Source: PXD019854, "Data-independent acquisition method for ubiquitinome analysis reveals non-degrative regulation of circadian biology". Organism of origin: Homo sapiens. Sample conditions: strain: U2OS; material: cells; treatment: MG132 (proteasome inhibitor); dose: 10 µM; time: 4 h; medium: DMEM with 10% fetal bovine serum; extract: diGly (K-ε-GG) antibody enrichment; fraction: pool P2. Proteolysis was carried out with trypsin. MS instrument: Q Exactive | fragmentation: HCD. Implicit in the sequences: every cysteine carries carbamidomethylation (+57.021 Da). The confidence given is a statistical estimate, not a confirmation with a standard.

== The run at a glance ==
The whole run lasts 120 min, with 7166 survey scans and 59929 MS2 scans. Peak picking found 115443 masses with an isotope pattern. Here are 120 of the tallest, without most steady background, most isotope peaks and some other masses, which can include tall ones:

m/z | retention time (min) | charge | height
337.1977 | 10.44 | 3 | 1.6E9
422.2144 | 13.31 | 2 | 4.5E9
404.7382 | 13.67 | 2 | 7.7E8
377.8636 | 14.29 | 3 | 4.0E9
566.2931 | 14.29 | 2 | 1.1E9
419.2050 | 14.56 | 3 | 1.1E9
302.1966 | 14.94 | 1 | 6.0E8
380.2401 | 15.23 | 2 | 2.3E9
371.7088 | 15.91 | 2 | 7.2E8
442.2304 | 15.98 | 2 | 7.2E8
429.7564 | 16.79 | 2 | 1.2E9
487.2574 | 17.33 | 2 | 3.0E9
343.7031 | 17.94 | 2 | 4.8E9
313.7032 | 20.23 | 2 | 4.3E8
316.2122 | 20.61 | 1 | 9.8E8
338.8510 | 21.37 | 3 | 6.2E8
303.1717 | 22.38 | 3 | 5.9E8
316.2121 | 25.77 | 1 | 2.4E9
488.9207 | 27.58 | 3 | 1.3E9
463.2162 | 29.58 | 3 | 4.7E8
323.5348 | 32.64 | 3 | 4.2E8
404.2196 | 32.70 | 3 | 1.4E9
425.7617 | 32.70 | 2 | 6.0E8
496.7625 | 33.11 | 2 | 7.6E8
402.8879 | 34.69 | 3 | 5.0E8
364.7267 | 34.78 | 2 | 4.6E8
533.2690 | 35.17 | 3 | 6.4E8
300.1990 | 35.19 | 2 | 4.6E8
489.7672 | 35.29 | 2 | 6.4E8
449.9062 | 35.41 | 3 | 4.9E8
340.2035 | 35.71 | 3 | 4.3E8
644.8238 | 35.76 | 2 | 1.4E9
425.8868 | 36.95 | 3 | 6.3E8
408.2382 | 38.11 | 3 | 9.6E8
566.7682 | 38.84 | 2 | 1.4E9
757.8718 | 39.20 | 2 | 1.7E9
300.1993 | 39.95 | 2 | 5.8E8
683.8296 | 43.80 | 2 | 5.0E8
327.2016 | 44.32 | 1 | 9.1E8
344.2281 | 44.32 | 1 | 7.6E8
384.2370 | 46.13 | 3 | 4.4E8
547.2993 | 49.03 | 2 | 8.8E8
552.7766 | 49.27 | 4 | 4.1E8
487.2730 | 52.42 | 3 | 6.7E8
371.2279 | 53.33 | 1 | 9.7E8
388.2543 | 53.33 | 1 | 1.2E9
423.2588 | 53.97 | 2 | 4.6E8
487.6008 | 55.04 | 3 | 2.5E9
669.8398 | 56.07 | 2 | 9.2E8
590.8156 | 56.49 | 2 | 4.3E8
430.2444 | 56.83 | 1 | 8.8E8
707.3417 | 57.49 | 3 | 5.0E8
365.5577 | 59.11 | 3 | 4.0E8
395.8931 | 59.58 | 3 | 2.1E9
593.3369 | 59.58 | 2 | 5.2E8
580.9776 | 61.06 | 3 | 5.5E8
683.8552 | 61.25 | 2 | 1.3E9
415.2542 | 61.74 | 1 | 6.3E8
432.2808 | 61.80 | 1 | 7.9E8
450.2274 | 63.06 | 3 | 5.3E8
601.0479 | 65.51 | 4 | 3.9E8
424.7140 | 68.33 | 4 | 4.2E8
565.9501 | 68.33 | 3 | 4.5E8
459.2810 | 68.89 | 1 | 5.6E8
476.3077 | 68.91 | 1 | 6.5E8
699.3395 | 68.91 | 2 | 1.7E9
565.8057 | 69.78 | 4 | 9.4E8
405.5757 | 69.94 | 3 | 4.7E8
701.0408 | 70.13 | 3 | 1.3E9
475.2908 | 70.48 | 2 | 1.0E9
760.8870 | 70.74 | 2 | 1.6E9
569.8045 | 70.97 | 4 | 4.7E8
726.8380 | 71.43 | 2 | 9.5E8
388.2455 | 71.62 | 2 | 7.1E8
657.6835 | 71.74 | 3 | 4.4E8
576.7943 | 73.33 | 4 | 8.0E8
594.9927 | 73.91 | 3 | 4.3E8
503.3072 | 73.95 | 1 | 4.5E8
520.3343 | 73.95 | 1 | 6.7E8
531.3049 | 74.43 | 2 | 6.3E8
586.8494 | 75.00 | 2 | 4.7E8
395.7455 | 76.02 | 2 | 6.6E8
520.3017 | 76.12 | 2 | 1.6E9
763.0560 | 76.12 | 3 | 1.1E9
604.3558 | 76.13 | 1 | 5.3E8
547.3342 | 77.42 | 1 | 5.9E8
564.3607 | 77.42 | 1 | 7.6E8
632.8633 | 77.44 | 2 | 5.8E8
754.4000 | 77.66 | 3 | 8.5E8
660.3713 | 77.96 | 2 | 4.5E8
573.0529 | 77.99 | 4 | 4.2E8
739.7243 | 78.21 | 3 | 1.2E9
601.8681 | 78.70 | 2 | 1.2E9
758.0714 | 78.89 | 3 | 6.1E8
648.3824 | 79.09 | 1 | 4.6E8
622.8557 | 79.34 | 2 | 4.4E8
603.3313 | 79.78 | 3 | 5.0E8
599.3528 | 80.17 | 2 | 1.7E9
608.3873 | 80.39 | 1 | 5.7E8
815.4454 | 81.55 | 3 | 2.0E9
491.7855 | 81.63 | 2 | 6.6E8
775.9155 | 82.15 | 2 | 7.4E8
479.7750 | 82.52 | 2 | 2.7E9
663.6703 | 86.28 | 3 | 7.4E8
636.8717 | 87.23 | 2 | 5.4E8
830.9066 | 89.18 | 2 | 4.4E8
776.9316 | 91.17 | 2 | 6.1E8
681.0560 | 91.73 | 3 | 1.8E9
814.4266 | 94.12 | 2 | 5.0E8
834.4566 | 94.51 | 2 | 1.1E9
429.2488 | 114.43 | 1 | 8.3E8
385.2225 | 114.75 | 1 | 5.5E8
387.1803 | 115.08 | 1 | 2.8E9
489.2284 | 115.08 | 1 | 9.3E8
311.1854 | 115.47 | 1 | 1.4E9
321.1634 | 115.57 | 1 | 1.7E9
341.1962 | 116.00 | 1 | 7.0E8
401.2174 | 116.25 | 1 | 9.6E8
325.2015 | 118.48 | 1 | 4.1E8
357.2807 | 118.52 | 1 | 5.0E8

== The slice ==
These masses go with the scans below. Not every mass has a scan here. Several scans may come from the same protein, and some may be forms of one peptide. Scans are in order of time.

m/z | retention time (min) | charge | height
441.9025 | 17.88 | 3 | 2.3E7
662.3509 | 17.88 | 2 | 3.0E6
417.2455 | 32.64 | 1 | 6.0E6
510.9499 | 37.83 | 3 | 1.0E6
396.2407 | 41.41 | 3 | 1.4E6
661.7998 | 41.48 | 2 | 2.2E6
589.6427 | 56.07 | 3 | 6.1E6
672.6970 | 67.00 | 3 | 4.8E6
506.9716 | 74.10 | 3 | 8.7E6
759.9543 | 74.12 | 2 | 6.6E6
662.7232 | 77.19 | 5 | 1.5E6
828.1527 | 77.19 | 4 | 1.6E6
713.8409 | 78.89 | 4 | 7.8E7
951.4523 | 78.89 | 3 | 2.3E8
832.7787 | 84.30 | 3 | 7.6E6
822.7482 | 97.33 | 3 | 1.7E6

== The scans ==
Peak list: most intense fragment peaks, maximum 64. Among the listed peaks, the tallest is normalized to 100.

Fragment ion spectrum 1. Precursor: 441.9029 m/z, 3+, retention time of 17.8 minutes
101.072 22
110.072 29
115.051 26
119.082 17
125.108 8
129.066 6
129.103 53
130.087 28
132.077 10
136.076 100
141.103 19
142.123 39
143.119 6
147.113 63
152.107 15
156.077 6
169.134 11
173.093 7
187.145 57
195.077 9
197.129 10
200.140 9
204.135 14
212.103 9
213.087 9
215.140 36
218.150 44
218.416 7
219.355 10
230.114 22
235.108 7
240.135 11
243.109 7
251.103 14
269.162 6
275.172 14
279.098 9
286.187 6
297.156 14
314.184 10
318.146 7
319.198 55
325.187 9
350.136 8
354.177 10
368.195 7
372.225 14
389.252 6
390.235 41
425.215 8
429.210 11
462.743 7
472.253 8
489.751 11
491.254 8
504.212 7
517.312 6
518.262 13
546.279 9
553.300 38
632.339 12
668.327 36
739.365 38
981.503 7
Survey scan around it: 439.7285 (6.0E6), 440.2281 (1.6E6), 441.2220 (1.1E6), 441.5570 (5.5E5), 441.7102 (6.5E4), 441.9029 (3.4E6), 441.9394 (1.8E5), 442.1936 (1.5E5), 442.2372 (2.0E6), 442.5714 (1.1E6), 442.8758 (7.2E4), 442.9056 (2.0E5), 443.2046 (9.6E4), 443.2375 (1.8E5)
Possible peptides: {"LTQK[GG]ADYATAK": "confident, 99%"}
Protein: Neural proliferation differentiation and control protein 1 (NPDC1, Q9NQX5)
Ions assigned:
101.072 22 imm. Q
110.072 29 none
115.051 26 none
119.082 17 none
125.108 8 none
129.066 6 none
129.103 53 y1-18
130.087 28 y1-17
132.077 10 none
136.076 100 imm. Y
141.103 19 none
142.123 39 none
143.119 6 none
147.113 63 y1
152.107 15 none
156.077 6 none
169.134 11 none
173.093 7 int. AT
187.145 57 a2
195.077 9 none
197.129 10 b2-18
200.140 9 y2-18
204.135 14 none
212.103 9 int. TQ-18
213.087 9 none
215.140 36 b2
218.150 44 y2
218.416 7 none
219.355 10 none
230.114 22 int. TQ
235.108 7 int. YA
240.135 11 none
243.109 7 none
251.103 14 int. DY-28
269.162 6 none
275.172 14 none
279.098 9 int. DY
286.187 6 int. K[GG]A-28
297.156 14 none
314.184 10 int. K[GG]A
318.146 7 none
319.198 55 y3
325.187 9 b3-18
350.136 8 int. ADY
354.177 10 none
368.195 7 none
372.225 14 y4-18
389.252 6 none
390.235 41 y4
425.215 8 none
429.210 11 int. K[GG]AD
462.743 7 none
472.253 8 int. TQK[GG]
489.751 11 none
491.254 8 y8^2+
504.212 7 none
517.312 6 none
518.262 13 none
546.279 9 y9-18^2+
553.300 38 y5
632.339 12 none
668.327 36 y6
739.365 38 y7
981.503 7 y8

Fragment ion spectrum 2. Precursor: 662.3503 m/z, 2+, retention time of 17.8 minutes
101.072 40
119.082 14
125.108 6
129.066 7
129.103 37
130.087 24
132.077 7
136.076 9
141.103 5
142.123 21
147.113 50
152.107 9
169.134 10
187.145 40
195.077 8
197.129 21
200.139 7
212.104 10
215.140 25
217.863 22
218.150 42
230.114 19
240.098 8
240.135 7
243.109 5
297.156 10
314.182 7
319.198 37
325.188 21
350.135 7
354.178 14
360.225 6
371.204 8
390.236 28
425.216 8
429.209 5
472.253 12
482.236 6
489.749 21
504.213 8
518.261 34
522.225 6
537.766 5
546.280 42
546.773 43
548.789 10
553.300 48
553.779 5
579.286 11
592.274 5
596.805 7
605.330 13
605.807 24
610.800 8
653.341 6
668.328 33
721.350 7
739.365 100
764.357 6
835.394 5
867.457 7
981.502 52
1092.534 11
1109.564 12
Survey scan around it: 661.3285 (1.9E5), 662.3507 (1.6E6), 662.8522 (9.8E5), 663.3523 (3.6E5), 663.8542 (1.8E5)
The same neutral mass as scan 1, in a different charge state and at about the same time. Recurring here: that scan's y1, y2, y3, y4, y5, y6, y7 and y8.
Possible peptides: {"LTQK[GG]ADYATAK": "confident, 99%"}
Protein: Neural proliferation differentiation and control protein 1 (NPDC1, Q9NQX5)
Ions assigned:
101.072 40 imm. Q
119.082 14 none
125.108 6 none
129.066 7 none
129.103 37 y1-18
130.087 24 y1-17
132.077 7 none
136.076 9 imm. Y
141.103 5 none
142.123 21 none
147.113 50 y1
152.107 9 none
169.134 10 none
187.145 40 a2
195.077 8 none
197.129 21 b2-18
200.139 7 y2-18
212.104 10 int. TQ-18
215.140 25 b2
217.863 22 none
218.150 42 y2
230.114 19 int. TQ
240.098 8 none
240.135 7 none
243.109 5 none
297.156 10 none
314.182 7 int. K[GG]A
319.198 37 y3
325.188 21 b3-18
350.135 7 int. ADY
354.178 14 none
360.225 6 none
371.204 8 int. QK[GG]
390.236 28 y4
425.216 8 none
429.209 5 int. K[GG]AD
472.253 12 int. TQK[GG]
482.236 6 none
489.749 21 none
504.213 8 none
518.261 34 none
522.225 6 none
537.766 5 none
546.280 42 y9-18^2+
546.773 43 y9-17^2+
548.789 10 none
553.300 48 y5
553.779 5 b9^2+
579.286 11 none
592.274 5 int. K[GG]ADY
596.805 7 y10-18^2+
605.330 13 none
605.807 24 y10^2+
610.800 8 none
653.341 6 prec-18^2+
668.328 33 y6
721.350 7 y7-18
739.365 100 y7
764.357 6 none
835.394 5 none
867.457 7 none
981.502 52 y8
1092.534 11 y9-17
1109.564 12 y9

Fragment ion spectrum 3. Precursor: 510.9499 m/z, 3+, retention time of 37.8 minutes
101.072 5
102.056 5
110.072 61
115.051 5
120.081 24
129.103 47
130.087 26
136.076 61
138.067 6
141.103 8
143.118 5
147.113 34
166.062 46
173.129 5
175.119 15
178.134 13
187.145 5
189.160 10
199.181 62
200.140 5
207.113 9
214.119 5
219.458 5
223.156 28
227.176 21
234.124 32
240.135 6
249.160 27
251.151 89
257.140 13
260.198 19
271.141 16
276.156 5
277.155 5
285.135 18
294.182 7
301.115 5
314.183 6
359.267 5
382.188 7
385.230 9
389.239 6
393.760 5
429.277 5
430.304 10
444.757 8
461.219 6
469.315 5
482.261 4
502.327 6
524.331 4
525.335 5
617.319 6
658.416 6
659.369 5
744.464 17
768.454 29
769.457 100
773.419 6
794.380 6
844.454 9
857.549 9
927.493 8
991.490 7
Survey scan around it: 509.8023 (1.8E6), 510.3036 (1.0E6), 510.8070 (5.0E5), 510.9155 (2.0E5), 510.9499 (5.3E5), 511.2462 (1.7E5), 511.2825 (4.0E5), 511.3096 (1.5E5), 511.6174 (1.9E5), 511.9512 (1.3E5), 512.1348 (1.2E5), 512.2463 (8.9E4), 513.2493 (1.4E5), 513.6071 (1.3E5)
Possible peptides: {"LLAK[GG]M[Oxidation]ANNDAVLK": "confident, 99%"}
Protein: Isoform 2 of Aminoacyl tRNA synthase complex-interacting multifunctional protein 1 (AIMP1, Q12904-2)
Ions assigned:
101.072 5 none
102.056 5 none
110.072 61 none
115.051 5 none
120.081 24 none
129.103 47 y1-18
130.087 26 y1-17
136.076 61 none
138.067 6 none
141.103 8 none
143.118 5 none
147.113 34 y1
166.062 46 none
173.129 5 none
175.119 15 none
178.134 13 none
187.145 5 none
189.160 10 none
199.181 62 a2
200.140 5 none
207.113 9 none
214.119 5 none
219.458 5 none
223.156 28 none
227.176 21 b2
234.124 32 none
240.135 6 none
249.160 27 none
251.151 89 none
257.140 13 none
260.198 19 y2
271.141 16 none
276.156 5 none
277.155 5 none
285.135 18 none
294.182 7 none
301.115 5 none
314.183 6 none
359.267 5 y3
382.188 7 none
385.230 9 none
389.239 6 none
393.760 5 none
429.277 5 none
430.304 10 y4
444.757 8 none
461.219 6 none
469.315 5 none
482.261 4 none
502.327 6 none
524.331 4 none
525.335 5 none
617.319 6 y10^2+
658.416 6 none
659.369 5 y6
744.464 17 none
768.454 29 none
769.457 100 none
773.419 6 y7
794.380 6 none
844.454 9 y8
857.549 9 none
927.493 8 y9-64
991.490 7 y9

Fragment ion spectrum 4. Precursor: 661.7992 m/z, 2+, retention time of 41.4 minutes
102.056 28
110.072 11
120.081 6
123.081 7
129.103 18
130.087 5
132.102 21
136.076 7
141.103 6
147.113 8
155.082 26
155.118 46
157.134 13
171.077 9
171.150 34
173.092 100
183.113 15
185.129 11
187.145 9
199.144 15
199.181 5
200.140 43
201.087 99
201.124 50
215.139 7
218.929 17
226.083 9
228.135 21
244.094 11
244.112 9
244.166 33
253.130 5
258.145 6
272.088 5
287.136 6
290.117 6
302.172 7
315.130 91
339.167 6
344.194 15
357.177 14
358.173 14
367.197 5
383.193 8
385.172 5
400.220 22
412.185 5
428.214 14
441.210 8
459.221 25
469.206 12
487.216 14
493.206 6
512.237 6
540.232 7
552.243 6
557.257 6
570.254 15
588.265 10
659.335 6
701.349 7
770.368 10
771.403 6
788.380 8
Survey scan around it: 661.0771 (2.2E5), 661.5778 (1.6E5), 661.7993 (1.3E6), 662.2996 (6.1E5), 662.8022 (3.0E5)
Possible peptides: unknown

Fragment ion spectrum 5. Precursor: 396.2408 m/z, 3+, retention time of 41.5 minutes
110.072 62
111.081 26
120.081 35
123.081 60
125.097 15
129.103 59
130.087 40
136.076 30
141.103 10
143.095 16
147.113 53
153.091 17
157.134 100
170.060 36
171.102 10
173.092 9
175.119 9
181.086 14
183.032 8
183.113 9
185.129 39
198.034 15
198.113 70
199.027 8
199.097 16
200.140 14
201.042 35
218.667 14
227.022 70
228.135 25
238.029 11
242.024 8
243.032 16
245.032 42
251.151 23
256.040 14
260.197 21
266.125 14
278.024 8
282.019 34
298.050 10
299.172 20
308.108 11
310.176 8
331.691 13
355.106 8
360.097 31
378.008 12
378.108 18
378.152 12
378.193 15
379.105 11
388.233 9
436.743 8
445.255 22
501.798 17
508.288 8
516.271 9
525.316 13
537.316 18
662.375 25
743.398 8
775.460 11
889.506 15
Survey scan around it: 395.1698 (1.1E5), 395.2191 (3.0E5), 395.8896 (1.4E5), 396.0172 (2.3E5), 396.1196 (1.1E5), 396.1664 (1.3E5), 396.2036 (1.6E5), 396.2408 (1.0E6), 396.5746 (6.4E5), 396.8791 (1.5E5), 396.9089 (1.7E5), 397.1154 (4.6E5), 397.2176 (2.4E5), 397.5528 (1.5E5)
Possible peptides: {"LALNLHQHLK": "confident, 99%"}
Protein: Fanconi-associated nuclease 1 (FAN1, Q9Y2M0)
Ions assigned:
110.072 62 imm. H
111.081 26 none
120.081 35 none
123.081 60 none
125.097 15 none
129.103 59 y1-18
130.087 40 y1-17
136.076 30 none
141.103 10 none
143.095 16 none
147.113 53 y1
153.091 17 none
157.134 100 a2
170.060 36 none
171.102 10 none
173.092 9 none
175.119 9 none
181.086 14 none
183.032 8 none
183.113 9 none
185.129 39 b2
198.034 15 none
198.113 70 none
199.027 8 none
199.097 16 none
200.140 14 none
201.042 35 none
218.667 14 none
227.022 70 none
228.135 25 none
238.029 11 none
242.024 8 none
243.032 16 none
245.032 42 none
251.151 23 none
256.040 14 none
260.197 21 y2
266.125 14 none
278.024 8 none
282.019 34 none
298.050 10 none
299.172 20 int. ALN
308.108 11 none
310.176 8 none
331.691 13 y5^2+
355.106 8 none
360.097 31 none
378.008 12 none
378.108 18 none
378.152 12 none
378.193 15 none
379.105 11 none
388.233 9 y6^2+
436.743 8 y7-17^2+
445.255 22 y7^2+
501.798 17 y8^2+
508.288 8 y4-17
516.271 9 int. LHQH
525.316 13 y4
537.316 18 y9^2+
662.375 25 y5
743.398 8 none
775.460 11 y6
889.506 15 y7

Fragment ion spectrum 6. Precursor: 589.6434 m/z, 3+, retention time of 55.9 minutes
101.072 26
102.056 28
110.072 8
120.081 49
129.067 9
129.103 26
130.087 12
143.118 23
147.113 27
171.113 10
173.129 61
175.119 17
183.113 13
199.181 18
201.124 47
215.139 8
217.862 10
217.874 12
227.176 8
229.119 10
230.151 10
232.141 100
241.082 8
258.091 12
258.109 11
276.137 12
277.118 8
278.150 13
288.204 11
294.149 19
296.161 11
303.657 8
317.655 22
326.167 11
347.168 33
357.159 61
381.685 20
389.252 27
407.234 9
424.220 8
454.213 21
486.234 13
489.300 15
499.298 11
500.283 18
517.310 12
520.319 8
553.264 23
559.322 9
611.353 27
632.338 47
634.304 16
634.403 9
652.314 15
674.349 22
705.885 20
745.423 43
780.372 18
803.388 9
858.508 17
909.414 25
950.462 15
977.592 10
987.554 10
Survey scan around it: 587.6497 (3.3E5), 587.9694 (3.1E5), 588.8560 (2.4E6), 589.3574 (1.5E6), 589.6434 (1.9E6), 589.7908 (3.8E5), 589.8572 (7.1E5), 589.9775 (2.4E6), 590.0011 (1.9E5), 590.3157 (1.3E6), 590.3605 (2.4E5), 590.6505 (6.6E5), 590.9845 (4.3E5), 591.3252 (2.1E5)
Possible peptides: {"CPVPPTQELLDQK[GG]K": "confident, 98%"}
Protein: Protein mono-ADP-ribosyltransferase PARP9 (PARP9, Q8IXQ6)
Ions assigned:
101.072 26 imm. Q
102.056 28 imm. E
110.072 8 none
120.081 49 none
129.067 9 none
129.103 26 y1-18
130.087 12 y1-17
143.118 23 none
147.113 27 y1
171.113 10 none
173.129 61 none
175.119 17 none
183.113 13 none
199.181 18 none
201.124 47 none
215.139 8 none
217.862 10 none
217.874 12 none
227.176 8 none
229.119 10 none
230.151 10 none
232.141 100 none
241.082 8 none
258.091 12 b2
258.109 11 none
276.137 12 none
277.118 8 none
278.150 13 int. PPT-18
288.204 11 none
294.149 19 none
296.161 11 int. PPT
303.657 8 none
317.655 22 none
326.167 11 none
347.168 33 none
357.159 61 b3
381.685 20 none
389.252 27 y2
407.234 9 none
424.220 8 int. PPTQ
454.213 21 b4
486.234 13 int. DQK[GG]
489.300 15 none
499.298 11 y3-18
500.283 18 y3-17
517.310 12 y3
520.319 8 none
553.264 23 int. PPTQE
559.322 9 none
611.353 27 none
632.338 47 y4
634.304 16 b6-18
634.403 9 none
652.314 15 b6
674.349 22 none
705.885 20 y11^2+
745.423 43 y5
780.372 18 b7
803.388 9 none
858.508 17 y6
909.414 25 b8
950.462 15 none
977.592 10 none
987.554 10 y7

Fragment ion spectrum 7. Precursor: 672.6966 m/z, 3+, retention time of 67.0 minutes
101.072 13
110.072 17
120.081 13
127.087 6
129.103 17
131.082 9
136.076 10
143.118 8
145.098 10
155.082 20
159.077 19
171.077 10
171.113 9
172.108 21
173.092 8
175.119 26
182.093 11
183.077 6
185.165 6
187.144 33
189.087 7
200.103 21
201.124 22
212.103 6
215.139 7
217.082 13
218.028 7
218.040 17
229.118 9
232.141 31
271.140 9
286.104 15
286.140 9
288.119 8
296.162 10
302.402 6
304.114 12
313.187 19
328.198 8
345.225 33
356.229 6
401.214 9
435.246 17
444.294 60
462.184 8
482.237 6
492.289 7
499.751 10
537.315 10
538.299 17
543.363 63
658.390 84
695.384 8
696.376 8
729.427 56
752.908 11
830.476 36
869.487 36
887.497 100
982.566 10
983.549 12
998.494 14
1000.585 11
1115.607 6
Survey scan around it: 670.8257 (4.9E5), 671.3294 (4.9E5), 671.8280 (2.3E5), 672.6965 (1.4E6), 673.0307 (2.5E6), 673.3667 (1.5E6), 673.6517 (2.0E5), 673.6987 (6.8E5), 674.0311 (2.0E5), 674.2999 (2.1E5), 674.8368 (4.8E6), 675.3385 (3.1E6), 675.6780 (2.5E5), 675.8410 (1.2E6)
Possible peptides: {"QALK[GG]SASTDLGTADVVLGR": "confident, 99%"}
Protein: R3H domain-containing protein 2 (R3HDM2, Q9Y2K5)
Ions assigned:
101.072 13 a1
110.072 17 none
120.081 13 none
127.087 6 none
129.103 17 none
131.082 9 int. SA-28
136.076 10 none
143.118 8 int. LG-28
145.098 10 int. TA-28
155.082 20 int. TA-18
159.077 19 int. SA
171.077 10 int. ST-18
171.113 9 int. LG
172.108 21 a2
173.092 8 int. TA
175.119 26 y1
182.093 11 b2-18
183.077 6 b2-17
185.165 6 none
187.144 33 none
189.087 7 int. ST
200.103 21 b2
201.124 22 int. DL-28
212.103 6 none
215.139 7 none
217.082 13 int. TD
218.028 7 none
218.040 17 none
229.118 9 int. DL
232.141 31 y2
271.140 9 none
286.104 15 int. STD-18
286.140 9 int. DLG
288.119 8 int. TAD
296.162 10 b3-17
302.402 6 none
304.114 12 int. STD
313.187 19 b3
328.198 8 y3-17
345.225 33 y3
356.229 6 int. LK[GG]
401.214 9 int. K[GG]SA
435.246 17 y9-18^2+
444.294 60 y4
462.184 8 none
482.237 6 none
492.289 7 none
499.751 10 b9-18^2+
537.315 10 b4-18
538.299 17 b4-17
543.363 63 y5
658.390 84 y6
695.384 8 b6-18
696.376 8 b6-17
729.427 56 y7
752.908 11 none
830.476 36 y8
869.487 36 y9-18
887.497 100 y9
982.566 10 y10-18
983.549 12 y10-17
998.494 14 b9-18
1000.585 11 y10
1115.607 6 y11

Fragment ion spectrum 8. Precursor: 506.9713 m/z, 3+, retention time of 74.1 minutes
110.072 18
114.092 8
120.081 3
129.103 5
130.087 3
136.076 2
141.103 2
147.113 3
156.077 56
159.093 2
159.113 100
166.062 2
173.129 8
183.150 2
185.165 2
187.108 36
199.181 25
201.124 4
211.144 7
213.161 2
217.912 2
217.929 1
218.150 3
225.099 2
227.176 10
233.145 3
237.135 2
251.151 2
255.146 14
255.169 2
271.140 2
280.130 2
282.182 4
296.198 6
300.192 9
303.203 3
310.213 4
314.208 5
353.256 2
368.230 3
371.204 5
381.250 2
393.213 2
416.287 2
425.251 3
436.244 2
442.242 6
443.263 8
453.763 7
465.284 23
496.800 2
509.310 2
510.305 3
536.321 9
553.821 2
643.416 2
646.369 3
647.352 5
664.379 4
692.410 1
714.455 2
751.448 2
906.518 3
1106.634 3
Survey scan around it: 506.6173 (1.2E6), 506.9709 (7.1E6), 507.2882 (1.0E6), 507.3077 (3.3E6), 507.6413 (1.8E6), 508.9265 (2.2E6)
Possible peptides: {"SVLISLK[GG]QAPLVH": "confident, 99%"}
Protein: Clathrin light chain A (CLTA, P09496)
Ions assigned:
110.072 18 imm. H
114.092 8 none
120.081 3 none
129.103 5 none
130.087 3 none
136.076 2 none
141.103 2 none
147.113 3 none
156.077 56 y1
159.093 2 none
159.113 100 a2
166.062 2 none
173.129 8 int. IS-28
183.150 2 int. PL-28
185.165 2 int. VL-28
187.108 36 b2
199.181 25 int. LI-28
201.124 4 int. IS
211.144 7 int. PL
213.161 2 int. VL
217.912 2 none
217.929 1 none
218.150 3 none
225.099 2 none
227.176 10 int. LI
233.145 3 y4^2+
237.135 2 y2-18
251.151 2 none
255.146 14 y2
255.169 2 none
271.140 2 none
280.130 2 none
282.182 4 b3-18
296.198 6 int. LIS-18
300.192 9 b3
303.203 3 none
310.213 4 int. PLV
314.208 5 int. LIS
353.256 2 none
368.230 3 y3
371.204 5 int. K[GG]Q
381.250 2 int. APLV
393.213 2 none
416.287 2 none
425.251 3 int. SLK[GG]-18
436.244 2 none
442.242 6 int. K[GG]QA
443.263 8 int. SLK[GG]
453.763 7 y7^2+
465.284 23 y4
496.800 2 none
509.310 2 none
510.305 3 y8^2+
536.321 9 y5
553.821 2 y9^2+
643.416 2 none
646.369 3 none
647.352 5 y6-17
664.379 4 y6
692.410 1 none
714.455 2 none
751.448 2 none
906.518 3 y7
1106.634 3 y9

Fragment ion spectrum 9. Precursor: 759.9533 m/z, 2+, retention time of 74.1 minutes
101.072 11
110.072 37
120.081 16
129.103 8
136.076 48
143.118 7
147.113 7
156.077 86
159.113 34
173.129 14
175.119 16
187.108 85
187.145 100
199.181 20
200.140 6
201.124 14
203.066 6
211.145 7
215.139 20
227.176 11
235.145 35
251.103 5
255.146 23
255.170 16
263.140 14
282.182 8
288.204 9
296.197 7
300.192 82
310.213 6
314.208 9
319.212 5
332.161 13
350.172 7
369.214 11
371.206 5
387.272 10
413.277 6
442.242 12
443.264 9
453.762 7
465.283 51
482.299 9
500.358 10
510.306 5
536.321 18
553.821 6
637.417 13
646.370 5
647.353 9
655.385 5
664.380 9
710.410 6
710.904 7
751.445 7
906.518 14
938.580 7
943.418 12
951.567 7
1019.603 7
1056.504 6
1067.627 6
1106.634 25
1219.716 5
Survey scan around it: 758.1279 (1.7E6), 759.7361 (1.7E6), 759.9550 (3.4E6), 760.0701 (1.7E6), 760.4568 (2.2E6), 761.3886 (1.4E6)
Same neutral mass as scan 8, at another charge and at about the same time. Recurring here: that scan's y4, y5, y6, y7, y7^2+, y8^2+, y9 and y9^2+.
Possible peptides: {"SVLISLK[GG]QAPLVH": "confident, 99%"}
Protein: Clathrin light chain A (CLTA, P09496)
Ions assigned:
101.072 11 imm. Q
110.072 37 imm. H
120.081 16 none
129.103 8 none
136.076 48 none
143.118 7 none
147.113 7 none
156.077 86 y1
159.113 34 a2
173.129 14 int. IS-28
175.119 16 none
187.108 85 b2
187.145 100 none
199.181 20 int. LI-28
200.140 6 none
201.124 14 int. IS
203.066 6 none
211.145 7 int. PL
215.139 20 none
227.176 11 int. LI
235.145 35 none
251.103 5 none
255.146 23 y2
255.170 16 none
263.140 14 none
282.182 8 b3-18
288.204 9 none
296.197 7 int. LIS-18
300.192 82 b3
310.213 6 int. PLV
314.208 9 int. LIS
319.212 5 none
332.161 13 none
350.172 7 none
369.214 11 none
371.206 5 int. K[GG]Q
387.272 10 none
413.277 6 b4
442.242 12 int. K[GG]QA
443.264 9 int. SLK[GG]
453.762 7 y7^2+
465.283 51 y4
482.299 9 b5-18
500.358 10 none
510.306 5 y8^2+
536.321 18 y5
553.821 6 y9^2+
637.417 13 none
646.370 5 none
647.353 9 y6-17
655.385 5 none
664.380 9 y6
710.410 6 none
710.904 7 none
751.445 7 prec-17^2+
906.518 14 y7
938.580 7 none
943.418 12 none
951.567 7 none
1019.603 7 y8
1056.504 6 none
1067.627 6 none
1106.634 25 y9
1219.716 5 y10

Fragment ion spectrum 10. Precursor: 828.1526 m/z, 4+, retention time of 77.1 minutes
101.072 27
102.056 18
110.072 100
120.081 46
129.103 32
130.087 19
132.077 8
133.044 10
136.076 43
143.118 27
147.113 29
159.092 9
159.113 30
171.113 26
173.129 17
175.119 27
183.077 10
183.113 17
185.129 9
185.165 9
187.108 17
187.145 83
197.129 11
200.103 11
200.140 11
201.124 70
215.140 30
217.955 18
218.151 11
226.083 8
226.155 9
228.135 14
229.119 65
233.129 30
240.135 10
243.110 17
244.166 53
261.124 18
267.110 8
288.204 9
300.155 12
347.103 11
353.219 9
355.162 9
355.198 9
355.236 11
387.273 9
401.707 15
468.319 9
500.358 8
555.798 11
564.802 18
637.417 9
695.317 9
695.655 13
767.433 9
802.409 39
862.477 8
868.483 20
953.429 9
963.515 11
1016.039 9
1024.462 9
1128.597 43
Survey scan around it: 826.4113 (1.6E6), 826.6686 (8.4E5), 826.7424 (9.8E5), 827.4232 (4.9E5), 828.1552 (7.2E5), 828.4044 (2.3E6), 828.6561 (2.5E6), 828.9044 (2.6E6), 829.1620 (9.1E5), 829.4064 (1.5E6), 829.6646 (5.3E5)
Possible peptides: {"VEAQNEM[Oxidation]GQHIHCYVAALAAHTTFLEQPK": "possible, 60%"}
Protein: Tumor protein p53-inducible nuclear protein 1 (TP53INP1, Q96A56), if the peptide is right
Ions assigned:
101.072 27 imm. Q
102.056 18 imm. E
110.072 100 imm. H
120.081 46 imm. F
129.103 32 y1-18
130.087 19 y1-17
132.077 8 none
133.044 10 imm. C(cam)
136.076 43 imm. Y
143.118 27 none
147.113 29 y1
159.092 9 none
159.113 30 none
171.113 26 none
173.129 17 none
175.119 27 none
183.077 10 none
183.113 17 none
185.129 9 none
185.165 9 none
187.108 17 none
187.145 83 none
197.129 11 none
200.103 11 none
200.140 11 none
201.124 70 a2
215.140 30 none
217.955 18 none
218.151 11 none
226.083 8 none
226.155 9 y2-18
228.135 14 none
229.119 65 b2
233.129 30 none
240.135 10 none
243.110 17 none
244.166 53 y2
261.124 18 none
267.110 8 none
288.204 9 none
300.155 12 b3
347.103 11 none
353.219 9 none
355.162 9 int. EQP
355.198 9 y3-17
355.236 11 int. VAAL
387.273 9 none
401.707 15 none
468.319 9 none
500.358 8 none
555.798 11 none
564.802 18 none
637.417 9 none
695.317 9 none
695.655 13 none
767.433 9 none
802.409 39 none
862.477 8 y7
868.483 20 none
953.429 9 none
963.515 11 y8
1016.039 9 none
1024.462 9 none
1128.597 43 none

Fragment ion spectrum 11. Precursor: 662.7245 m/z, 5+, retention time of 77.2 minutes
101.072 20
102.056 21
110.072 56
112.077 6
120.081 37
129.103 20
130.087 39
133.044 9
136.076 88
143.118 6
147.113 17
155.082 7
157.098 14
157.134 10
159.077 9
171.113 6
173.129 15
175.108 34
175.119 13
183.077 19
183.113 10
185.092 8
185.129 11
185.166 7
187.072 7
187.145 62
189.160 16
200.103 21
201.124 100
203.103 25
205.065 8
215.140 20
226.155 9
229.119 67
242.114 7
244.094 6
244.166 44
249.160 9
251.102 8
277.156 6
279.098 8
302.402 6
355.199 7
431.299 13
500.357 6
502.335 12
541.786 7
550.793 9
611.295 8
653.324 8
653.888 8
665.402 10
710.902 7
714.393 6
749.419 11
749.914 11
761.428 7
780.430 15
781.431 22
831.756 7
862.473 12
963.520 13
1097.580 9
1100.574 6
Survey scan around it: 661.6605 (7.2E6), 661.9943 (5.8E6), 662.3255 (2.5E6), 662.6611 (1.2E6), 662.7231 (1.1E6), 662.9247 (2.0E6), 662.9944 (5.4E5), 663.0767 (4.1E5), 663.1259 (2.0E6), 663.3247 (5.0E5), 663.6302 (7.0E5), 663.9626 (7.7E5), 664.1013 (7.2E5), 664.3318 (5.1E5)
Possible peptides: {"VEAQNEM[Oxidation]GQHIHCYVAALAAHTTFLEQPK": "probable, 90%"}
Protein: Tumor protein p53-inducible nuclear protein 1 (TP53INP1, Q96A56)
Ions assigned:
101.072 20 imm. Q
102.056 21 imm. E
110.072 56 imm. H
112.077 6 none
120.081 37 imm. F
129.103 20 y1-18
130.087 39 y1-17
133.044 9 imm. C(cam)
136.076 88 imm. Y
143.118 6 int. VA-28
147.113 17 y1
155.082 7 none
157.098 14 none
157.134 10 int. AL-28
159.077 9 none
171.113 6 int. VA
173.129 15 none
175.108 34 int. TT-28
175.119 13 none
183.077 19 none
183.113 10 none
185.092 8 int. TT-18
185.129 11 int. AL
185.166 7 none
187.072 7 none
187.145 62 none
189.160 16 none
200.103 21 int. AQ
201.124 100 a2
203.103 25 int. TT
205.065 8 int. M[Oxidation]G
215.140 20 none
226.155 9 y2-18
229.119 67 b2
242.114 7 none
244.094 6 int. NE
244.166 44 y2
249.160 9 none
251.102 8 none
277.156 6 none
279.098 8 none
302.402 6 none
355.199 7 y3-17
431.299 13 none
500.357 6 none
502.335 12 none
541.786 7 y9-18^2+
550.793 9 y9^2+
611.295 8 none
653.324 8 none
653.888 8 none
665.402 10 none
710.902 7 none
714.393 6 none
749.419 11 none
749.914 11 none
761.428 7 y6
780.430 15 none
781.431 22 none
831.756 7 none
862.473 12 y7
963.520 13 y8
1097.580 9 none
1100.574 6 y9

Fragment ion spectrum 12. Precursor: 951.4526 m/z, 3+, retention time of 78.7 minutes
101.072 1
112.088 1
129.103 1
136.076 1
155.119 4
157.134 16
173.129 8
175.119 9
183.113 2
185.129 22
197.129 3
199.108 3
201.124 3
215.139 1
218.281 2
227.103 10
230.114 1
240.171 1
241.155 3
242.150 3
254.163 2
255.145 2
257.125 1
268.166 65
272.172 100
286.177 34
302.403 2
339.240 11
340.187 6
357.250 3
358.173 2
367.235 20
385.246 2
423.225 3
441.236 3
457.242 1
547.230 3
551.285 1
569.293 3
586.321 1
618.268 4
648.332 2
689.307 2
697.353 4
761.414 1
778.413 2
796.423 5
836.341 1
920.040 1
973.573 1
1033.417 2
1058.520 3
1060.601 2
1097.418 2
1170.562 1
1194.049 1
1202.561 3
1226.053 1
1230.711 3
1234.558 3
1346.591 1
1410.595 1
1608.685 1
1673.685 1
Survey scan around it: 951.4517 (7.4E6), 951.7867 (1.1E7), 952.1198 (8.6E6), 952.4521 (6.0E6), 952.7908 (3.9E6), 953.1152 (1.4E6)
Possible peptides: {"ALTVPELTQQVFDAK[GG]NM[Oxidation]M[Oxidation]AACDPR": "probable, 90%"}
Protein: Tubulin beta chain (TUBB, P07437)
Ions assigned:
101.072 1 imm. Q
112.088 1 imm. R-17
129.103 1 none
136.076 1 none
155.119 4 none
157.134 16 a2
173.129 8 int. TV-28
175.119 9 y1
183.113 2 int. TV-18
185.129 22 b2
197.129 3 int. VP
199.108 3 int. PE-28
201.124 3 int. TV
215.139 1 int. LT
218.281 2 none
227.103 10 int. PE
230.114 1 int. TQ
240.171 1 none
241.155 3 none
242.150 3 none
254.163 2 y2-18
255.145 2 y2-17
257.125 1 int. QQ
268.166 65 b3-18
272.172 100 y2
286.177 34 b3
302.403 2 none
339.240 11 none
340.187 6 int. PEL
357.250 3 a4
358.173 2 int. TQQ
367.235 20 b4-18
385.246 2 b4
423.225 3 none
441.236 3 int. PELT
457.242 1 int. TQQV
547.230 3 y4
551.285 1 none
569.293 3 int. PELTQ
586.321 1 none
618.268 4 y5
648.332 2 none
689.307 2 y6
697.353 4 int. PELTQQ
761.414 1 none
778.413 2 none
796.423 5 none
836.341 1 y7
920.040 1 none
973.573 1 none
1033.417 2 y9-64
1058.520 3 none
1060.601 2 none
1097.418 2 y9
1170.562 1 none
1194.049 1 none
1202.561 3 y20-64^2+
1226.053 1 y20-17^2+
1230.711 3 none
1234.558 3 y20^2+
1346.591 1 y11-64
1410.595 1 y11
1608.685 1 y13-64
1673.685 1 none

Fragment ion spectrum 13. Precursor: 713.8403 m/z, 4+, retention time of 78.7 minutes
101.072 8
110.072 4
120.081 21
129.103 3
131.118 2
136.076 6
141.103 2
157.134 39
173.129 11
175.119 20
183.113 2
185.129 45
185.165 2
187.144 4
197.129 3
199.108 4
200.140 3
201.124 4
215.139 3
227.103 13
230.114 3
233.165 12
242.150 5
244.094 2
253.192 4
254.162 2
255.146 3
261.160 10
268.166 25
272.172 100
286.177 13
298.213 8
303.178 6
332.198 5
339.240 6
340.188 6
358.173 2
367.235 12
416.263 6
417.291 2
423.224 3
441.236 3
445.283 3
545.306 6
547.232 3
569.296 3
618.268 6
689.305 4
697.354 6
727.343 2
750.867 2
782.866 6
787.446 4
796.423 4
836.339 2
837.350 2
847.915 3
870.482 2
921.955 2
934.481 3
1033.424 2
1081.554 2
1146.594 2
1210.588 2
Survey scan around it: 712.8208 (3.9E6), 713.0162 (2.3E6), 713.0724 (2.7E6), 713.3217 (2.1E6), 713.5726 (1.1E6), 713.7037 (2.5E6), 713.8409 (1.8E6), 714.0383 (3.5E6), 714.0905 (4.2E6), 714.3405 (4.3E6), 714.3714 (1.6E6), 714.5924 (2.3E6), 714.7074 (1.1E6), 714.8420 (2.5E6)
The same neutral mass as scan 12, at another charge and at about the same time. Shared peaks include scan 12's b2, b3, y1, y2, y4, y5, y6 and y7.
Possible peptides: {"ALTVPELTQQVFDAK[GG]NM[Oxidation]M[Oxidation]AACDPR": "probable, 90%"}
Protein: Tubulin beta chain (TUBB, P07437)
Ions assigned:
101.072 8 imm. Q
110.072 4 none
120.081 21 imm. F
129.103 3 none
131.118 2 none
136.076 6 none
141.103 2 none
157.134 39 a2
173.129 11 int. TV-28
175.119 20 y1
183.113 2 int. TV-18
185.129 45 b2
185.165 2 none
187.144 4 int. LT-28
197.129 3 int. VP
199.108 4 int. PE-28
200.140 3 none
201.124 4 int. TV
215.139 3 int. LT
227.103 13 int. PE
230.114 3 int. TQ
233.165 12 none
242.150 5 none
244.094 2 none
253.192 4 none
254.162 2 y2-18
255.146 3 y2-17
261.160 10 none
268.166 25 b3-18
272.172 100 y2
286.177 13 b3
298.213 8 none
303.178 6 none
332.198 5 none
339.240 6 none
340.188 6 int. PEL
358.173 2 int. TQQ
367.235 12 b4-18
416.263 6 none
417.291 2 none
423.224 3 none
441.236 3 int. PELT
445.283 3 none
545.306 6 none
547.232 3 y4
569.296 3 int. PELTQ
618.268 6 y5
689.305 4 y6
697.354 6 int. PELTQQ
727.343 2 none
750.867 2 none
782.866 6 none
787.446 4 none
796.423 4 none
836.339 2 y7
837.350 2 none
847.915 3 none
870.482 2 none
921.955 2 none
934.481 3 none
1033.424 2 y9-64
1081.554 2 none
1146.594 2 none
1210.588 2 none

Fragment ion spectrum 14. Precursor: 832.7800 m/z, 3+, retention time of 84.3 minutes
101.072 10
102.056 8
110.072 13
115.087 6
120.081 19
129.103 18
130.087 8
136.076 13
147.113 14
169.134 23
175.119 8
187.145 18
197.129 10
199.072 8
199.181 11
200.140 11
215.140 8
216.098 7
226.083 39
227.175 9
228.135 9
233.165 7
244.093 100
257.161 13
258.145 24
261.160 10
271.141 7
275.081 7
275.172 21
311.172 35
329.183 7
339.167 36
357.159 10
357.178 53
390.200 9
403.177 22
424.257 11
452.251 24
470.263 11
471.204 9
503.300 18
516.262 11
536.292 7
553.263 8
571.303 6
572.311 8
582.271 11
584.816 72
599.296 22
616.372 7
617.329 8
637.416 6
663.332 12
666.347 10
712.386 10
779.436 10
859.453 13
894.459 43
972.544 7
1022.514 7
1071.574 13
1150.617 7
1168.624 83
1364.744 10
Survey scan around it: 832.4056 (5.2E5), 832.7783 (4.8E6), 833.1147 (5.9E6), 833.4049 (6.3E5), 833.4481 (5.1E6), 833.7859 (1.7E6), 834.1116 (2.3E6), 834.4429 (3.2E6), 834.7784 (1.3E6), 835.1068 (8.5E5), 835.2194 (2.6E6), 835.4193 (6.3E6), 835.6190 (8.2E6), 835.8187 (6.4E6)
Possible peptides: {"ENIIFLK[GG]CPVPPTQELLDQK": "confident, 99%"}
Protein: Protein mono-ADP-ribosyltransferase PARP9 (PARP9, Q8IXQ6)
Ions assigned:
101.072 10 imm. Q
102.056 8 a1
110.072 13 none
115.087 6 none
120.081 19 imm. F
129.103 18 y1-18
130.087 8 y1-17
136.076 13 none
147.113 14 y1
169.134 23 int. PV-28
175.119 8 none
187.145 18 none
197.129 10 int. PV
199.072 8 none
199.181 11 int. II-28
200.140 11 int. NI-28
215.140 8 none
216.098 7 a2
226.083 39 b2-18
227.175 9 int. II
228.135 9 int. NI
233.165 7 int. IF-28
244.093 100 b2
257.161 13 y2-18
258.145 24 y2-17
261.160 10 int. IF
271.141 7 none
275.081 7 none
275.172 21 y2
311.172 35 none
329.183 7 a3
339.167 36 b3-18
357.159 10 int. CPV
357.178 53 b3
390.200 9 y3
403.177 22 int. K[GG]C
424.257 11 none
452.251 24 b4-18
470.263 11 b4
471.204 9 none
503.300 18 int. FLK[GG]
516.262 11 int. LK[GG]C
536.292 7 y9^2+
553.263 8 int. PPTQE
571.303 6 none
572.311 8 none
582.271 11 none
584.816 72 y10^2+
599.296 22 int. K[GG]CPV
616.372 7 y5
617.329 8 b5
637.416 6 none
663.332 12 int. FLK[GG]C
666.347 10 int. PPTQEL
712.386 10 none
779.436 10 none
859.453 13 none
894.459 43 none
972.544 7 none
1022.514 7 none
1071.574 13 y9
1150.617 7 y10-18
1168.624 83 y10
1364.744 10 y12

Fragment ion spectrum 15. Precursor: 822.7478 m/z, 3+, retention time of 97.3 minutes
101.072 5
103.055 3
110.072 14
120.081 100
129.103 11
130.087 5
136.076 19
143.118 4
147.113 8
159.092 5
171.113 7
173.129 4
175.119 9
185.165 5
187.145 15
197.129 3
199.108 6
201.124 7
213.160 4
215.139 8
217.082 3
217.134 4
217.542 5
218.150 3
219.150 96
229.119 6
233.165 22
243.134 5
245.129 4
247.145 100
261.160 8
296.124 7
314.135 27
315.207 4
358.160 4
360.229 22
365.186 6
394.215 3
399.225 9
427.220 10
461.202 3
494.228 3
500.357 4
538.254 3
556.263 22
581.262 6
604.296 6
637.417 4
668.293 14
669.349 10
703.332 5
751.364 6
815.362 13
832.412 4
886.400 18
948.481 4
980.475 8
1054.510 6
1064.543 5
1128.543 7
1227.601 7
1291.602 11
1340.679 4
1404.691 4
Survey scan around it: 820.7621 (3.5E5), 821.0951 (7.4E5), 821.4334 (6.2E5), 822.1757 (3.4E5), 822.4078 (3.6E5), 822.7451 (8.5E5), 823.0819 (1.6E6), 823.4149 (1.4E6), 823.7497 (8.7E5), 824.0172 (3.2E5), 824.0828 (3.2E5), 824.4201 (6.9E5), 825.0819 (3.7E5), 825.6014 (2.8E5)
Possible peptides: {"FVIFPTDLEIYK[GG]AFSSEM[Oxidation]AK": "confident, 99%"}
Protein: Protein mono-ADP-ribosyltransferase PARP9 (PARP9, Q8IXQ6)
Ions assigned:
101.072 5 none
103.055 3 none
110.072 14 none
120.081 100 imm. F
129.103 11 y1-18
130.087 5 y1-17
136.076 19 imm. Y
143.118 4 none
147.113 8 y1
159.092 5 none
171.113 7 int. PT-28
173.129 4 none
175.119 9 none
185.165 5 int. VI-28
187.145 15 none
197.129 3 none
199.108 6 int. PT
201.124 7 y2-17
213.160 4 int. VI
215.139 8 int. LE-28
217.082 3 int. TD
217.134 4 int. FP-28
217.542 5 none
218.150 3 y2
219.150 96 a2
229.119 6 int. DL
233.165 22 int. IF-28
243.134 5 int. LE
245.129 4 int. FP
247.145 100 b2
261.160 8 int. IF
296.124 7 int. PTD-18
314.135 27 int. PTD
315.207 4 none
358.160 4 int. DLE
360.229 22 b3
365.186 6 y3
394.215 3 none
399.225 9 none
427.220 10 int. PTDL
461.202 3 int. FPTD
494.228 3 y4
500.357 4 none
538.254 3 none
556.263 22 y9-17^2+
581.262 6 y5
604.296 6 y6-64
637.417 4 none
668.293 14 y6
669.349 10 int. PTDLEI
703.332 5 none
751.364 6 y7-64
815.362 13 y7
832.412 4 none
886.400 18 y8
948.481 4 y16-64^2+
980.475 8 y16^2+
1054.510 6 none
1064.543 5 y9-64
1128.543 7 y9
1227.601 7 y10-64
1291.602 11 y10
1340.679 4 y11-64
1404.691 4 y11

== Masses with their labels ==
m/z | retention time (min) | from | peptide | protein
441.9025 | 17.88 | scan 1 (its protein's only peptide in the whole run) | LTQK[GG]ADYATAK | NPDC1 (rests on one peptide)
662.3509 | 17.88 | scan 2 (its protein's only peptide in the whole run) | LTQK[GG]ADYATAK | NPDC1 (rests on one peptide)
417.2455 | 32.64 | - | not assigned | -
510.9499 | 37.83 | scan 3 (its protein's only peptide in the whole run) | LLAK[GG]M[Oxidation]ANNDAVLK | AIMP1 (rests on one peptide)
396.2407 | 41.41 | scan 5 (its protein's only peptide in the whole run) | LALNLHQHLK | FAN1 (rests on one peptide)
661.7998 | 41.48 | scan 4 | not assigned | -
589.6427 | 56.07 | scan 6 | CPVPPTQELLDQK[GG]K | PARP9
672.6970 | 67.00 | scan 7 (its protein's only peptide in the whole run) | QALK[GG]SASTDLGTADVVLGR | R3HDM2 (rests on one peptide)
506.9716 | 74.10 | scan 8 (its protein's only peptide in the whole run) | SVLISLK[GG]QAPLVH | CLTA (rests on one peptide)
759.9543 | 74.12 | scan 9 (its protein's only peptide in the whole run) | SVLISLK[GG]QAPLVH | CLTA (rests on one peptide)
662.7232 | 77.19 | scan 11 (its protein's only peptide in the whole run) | VEAQNEM[Oxidation]GQHIHCYVAALAAHTTFLEQPK | TP53INP1 (rests on one peptide)
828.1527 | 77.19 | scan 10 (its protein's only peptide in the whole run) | VEAQNEM[Oxidation]GQHIHCYVAALAAHTTFLEQPK (uncertain) | TP53INP1, if the peptide is right (rests on one peptide)
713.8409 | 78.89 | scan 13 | ALTVPELTQQVFDAK[GG]NM[Oxidation]M[Oxidation]AACDPR | TUBB
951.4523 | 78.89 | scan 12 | ALTVPELTQQVFDAK[GG]NM[Oxidation]M[Oxidation]AACDPR | TUBB
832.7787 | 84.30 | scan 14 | ENIIFLK[GG]CPVPPTQELLDQK | PARP9
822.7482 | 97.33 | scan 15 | FVIFPTDLEIYK[GG]AFSSEM[Oxidation]AK | PARP9

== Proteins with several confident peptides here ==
- Scans 6, 14 and 15: 3 peptides of Protein mono-ADP-ribosyltransferase PARP9 (PARP9, Q8IXQ6). These scans cover residues 466-485 and 639-659 of its 854 residues.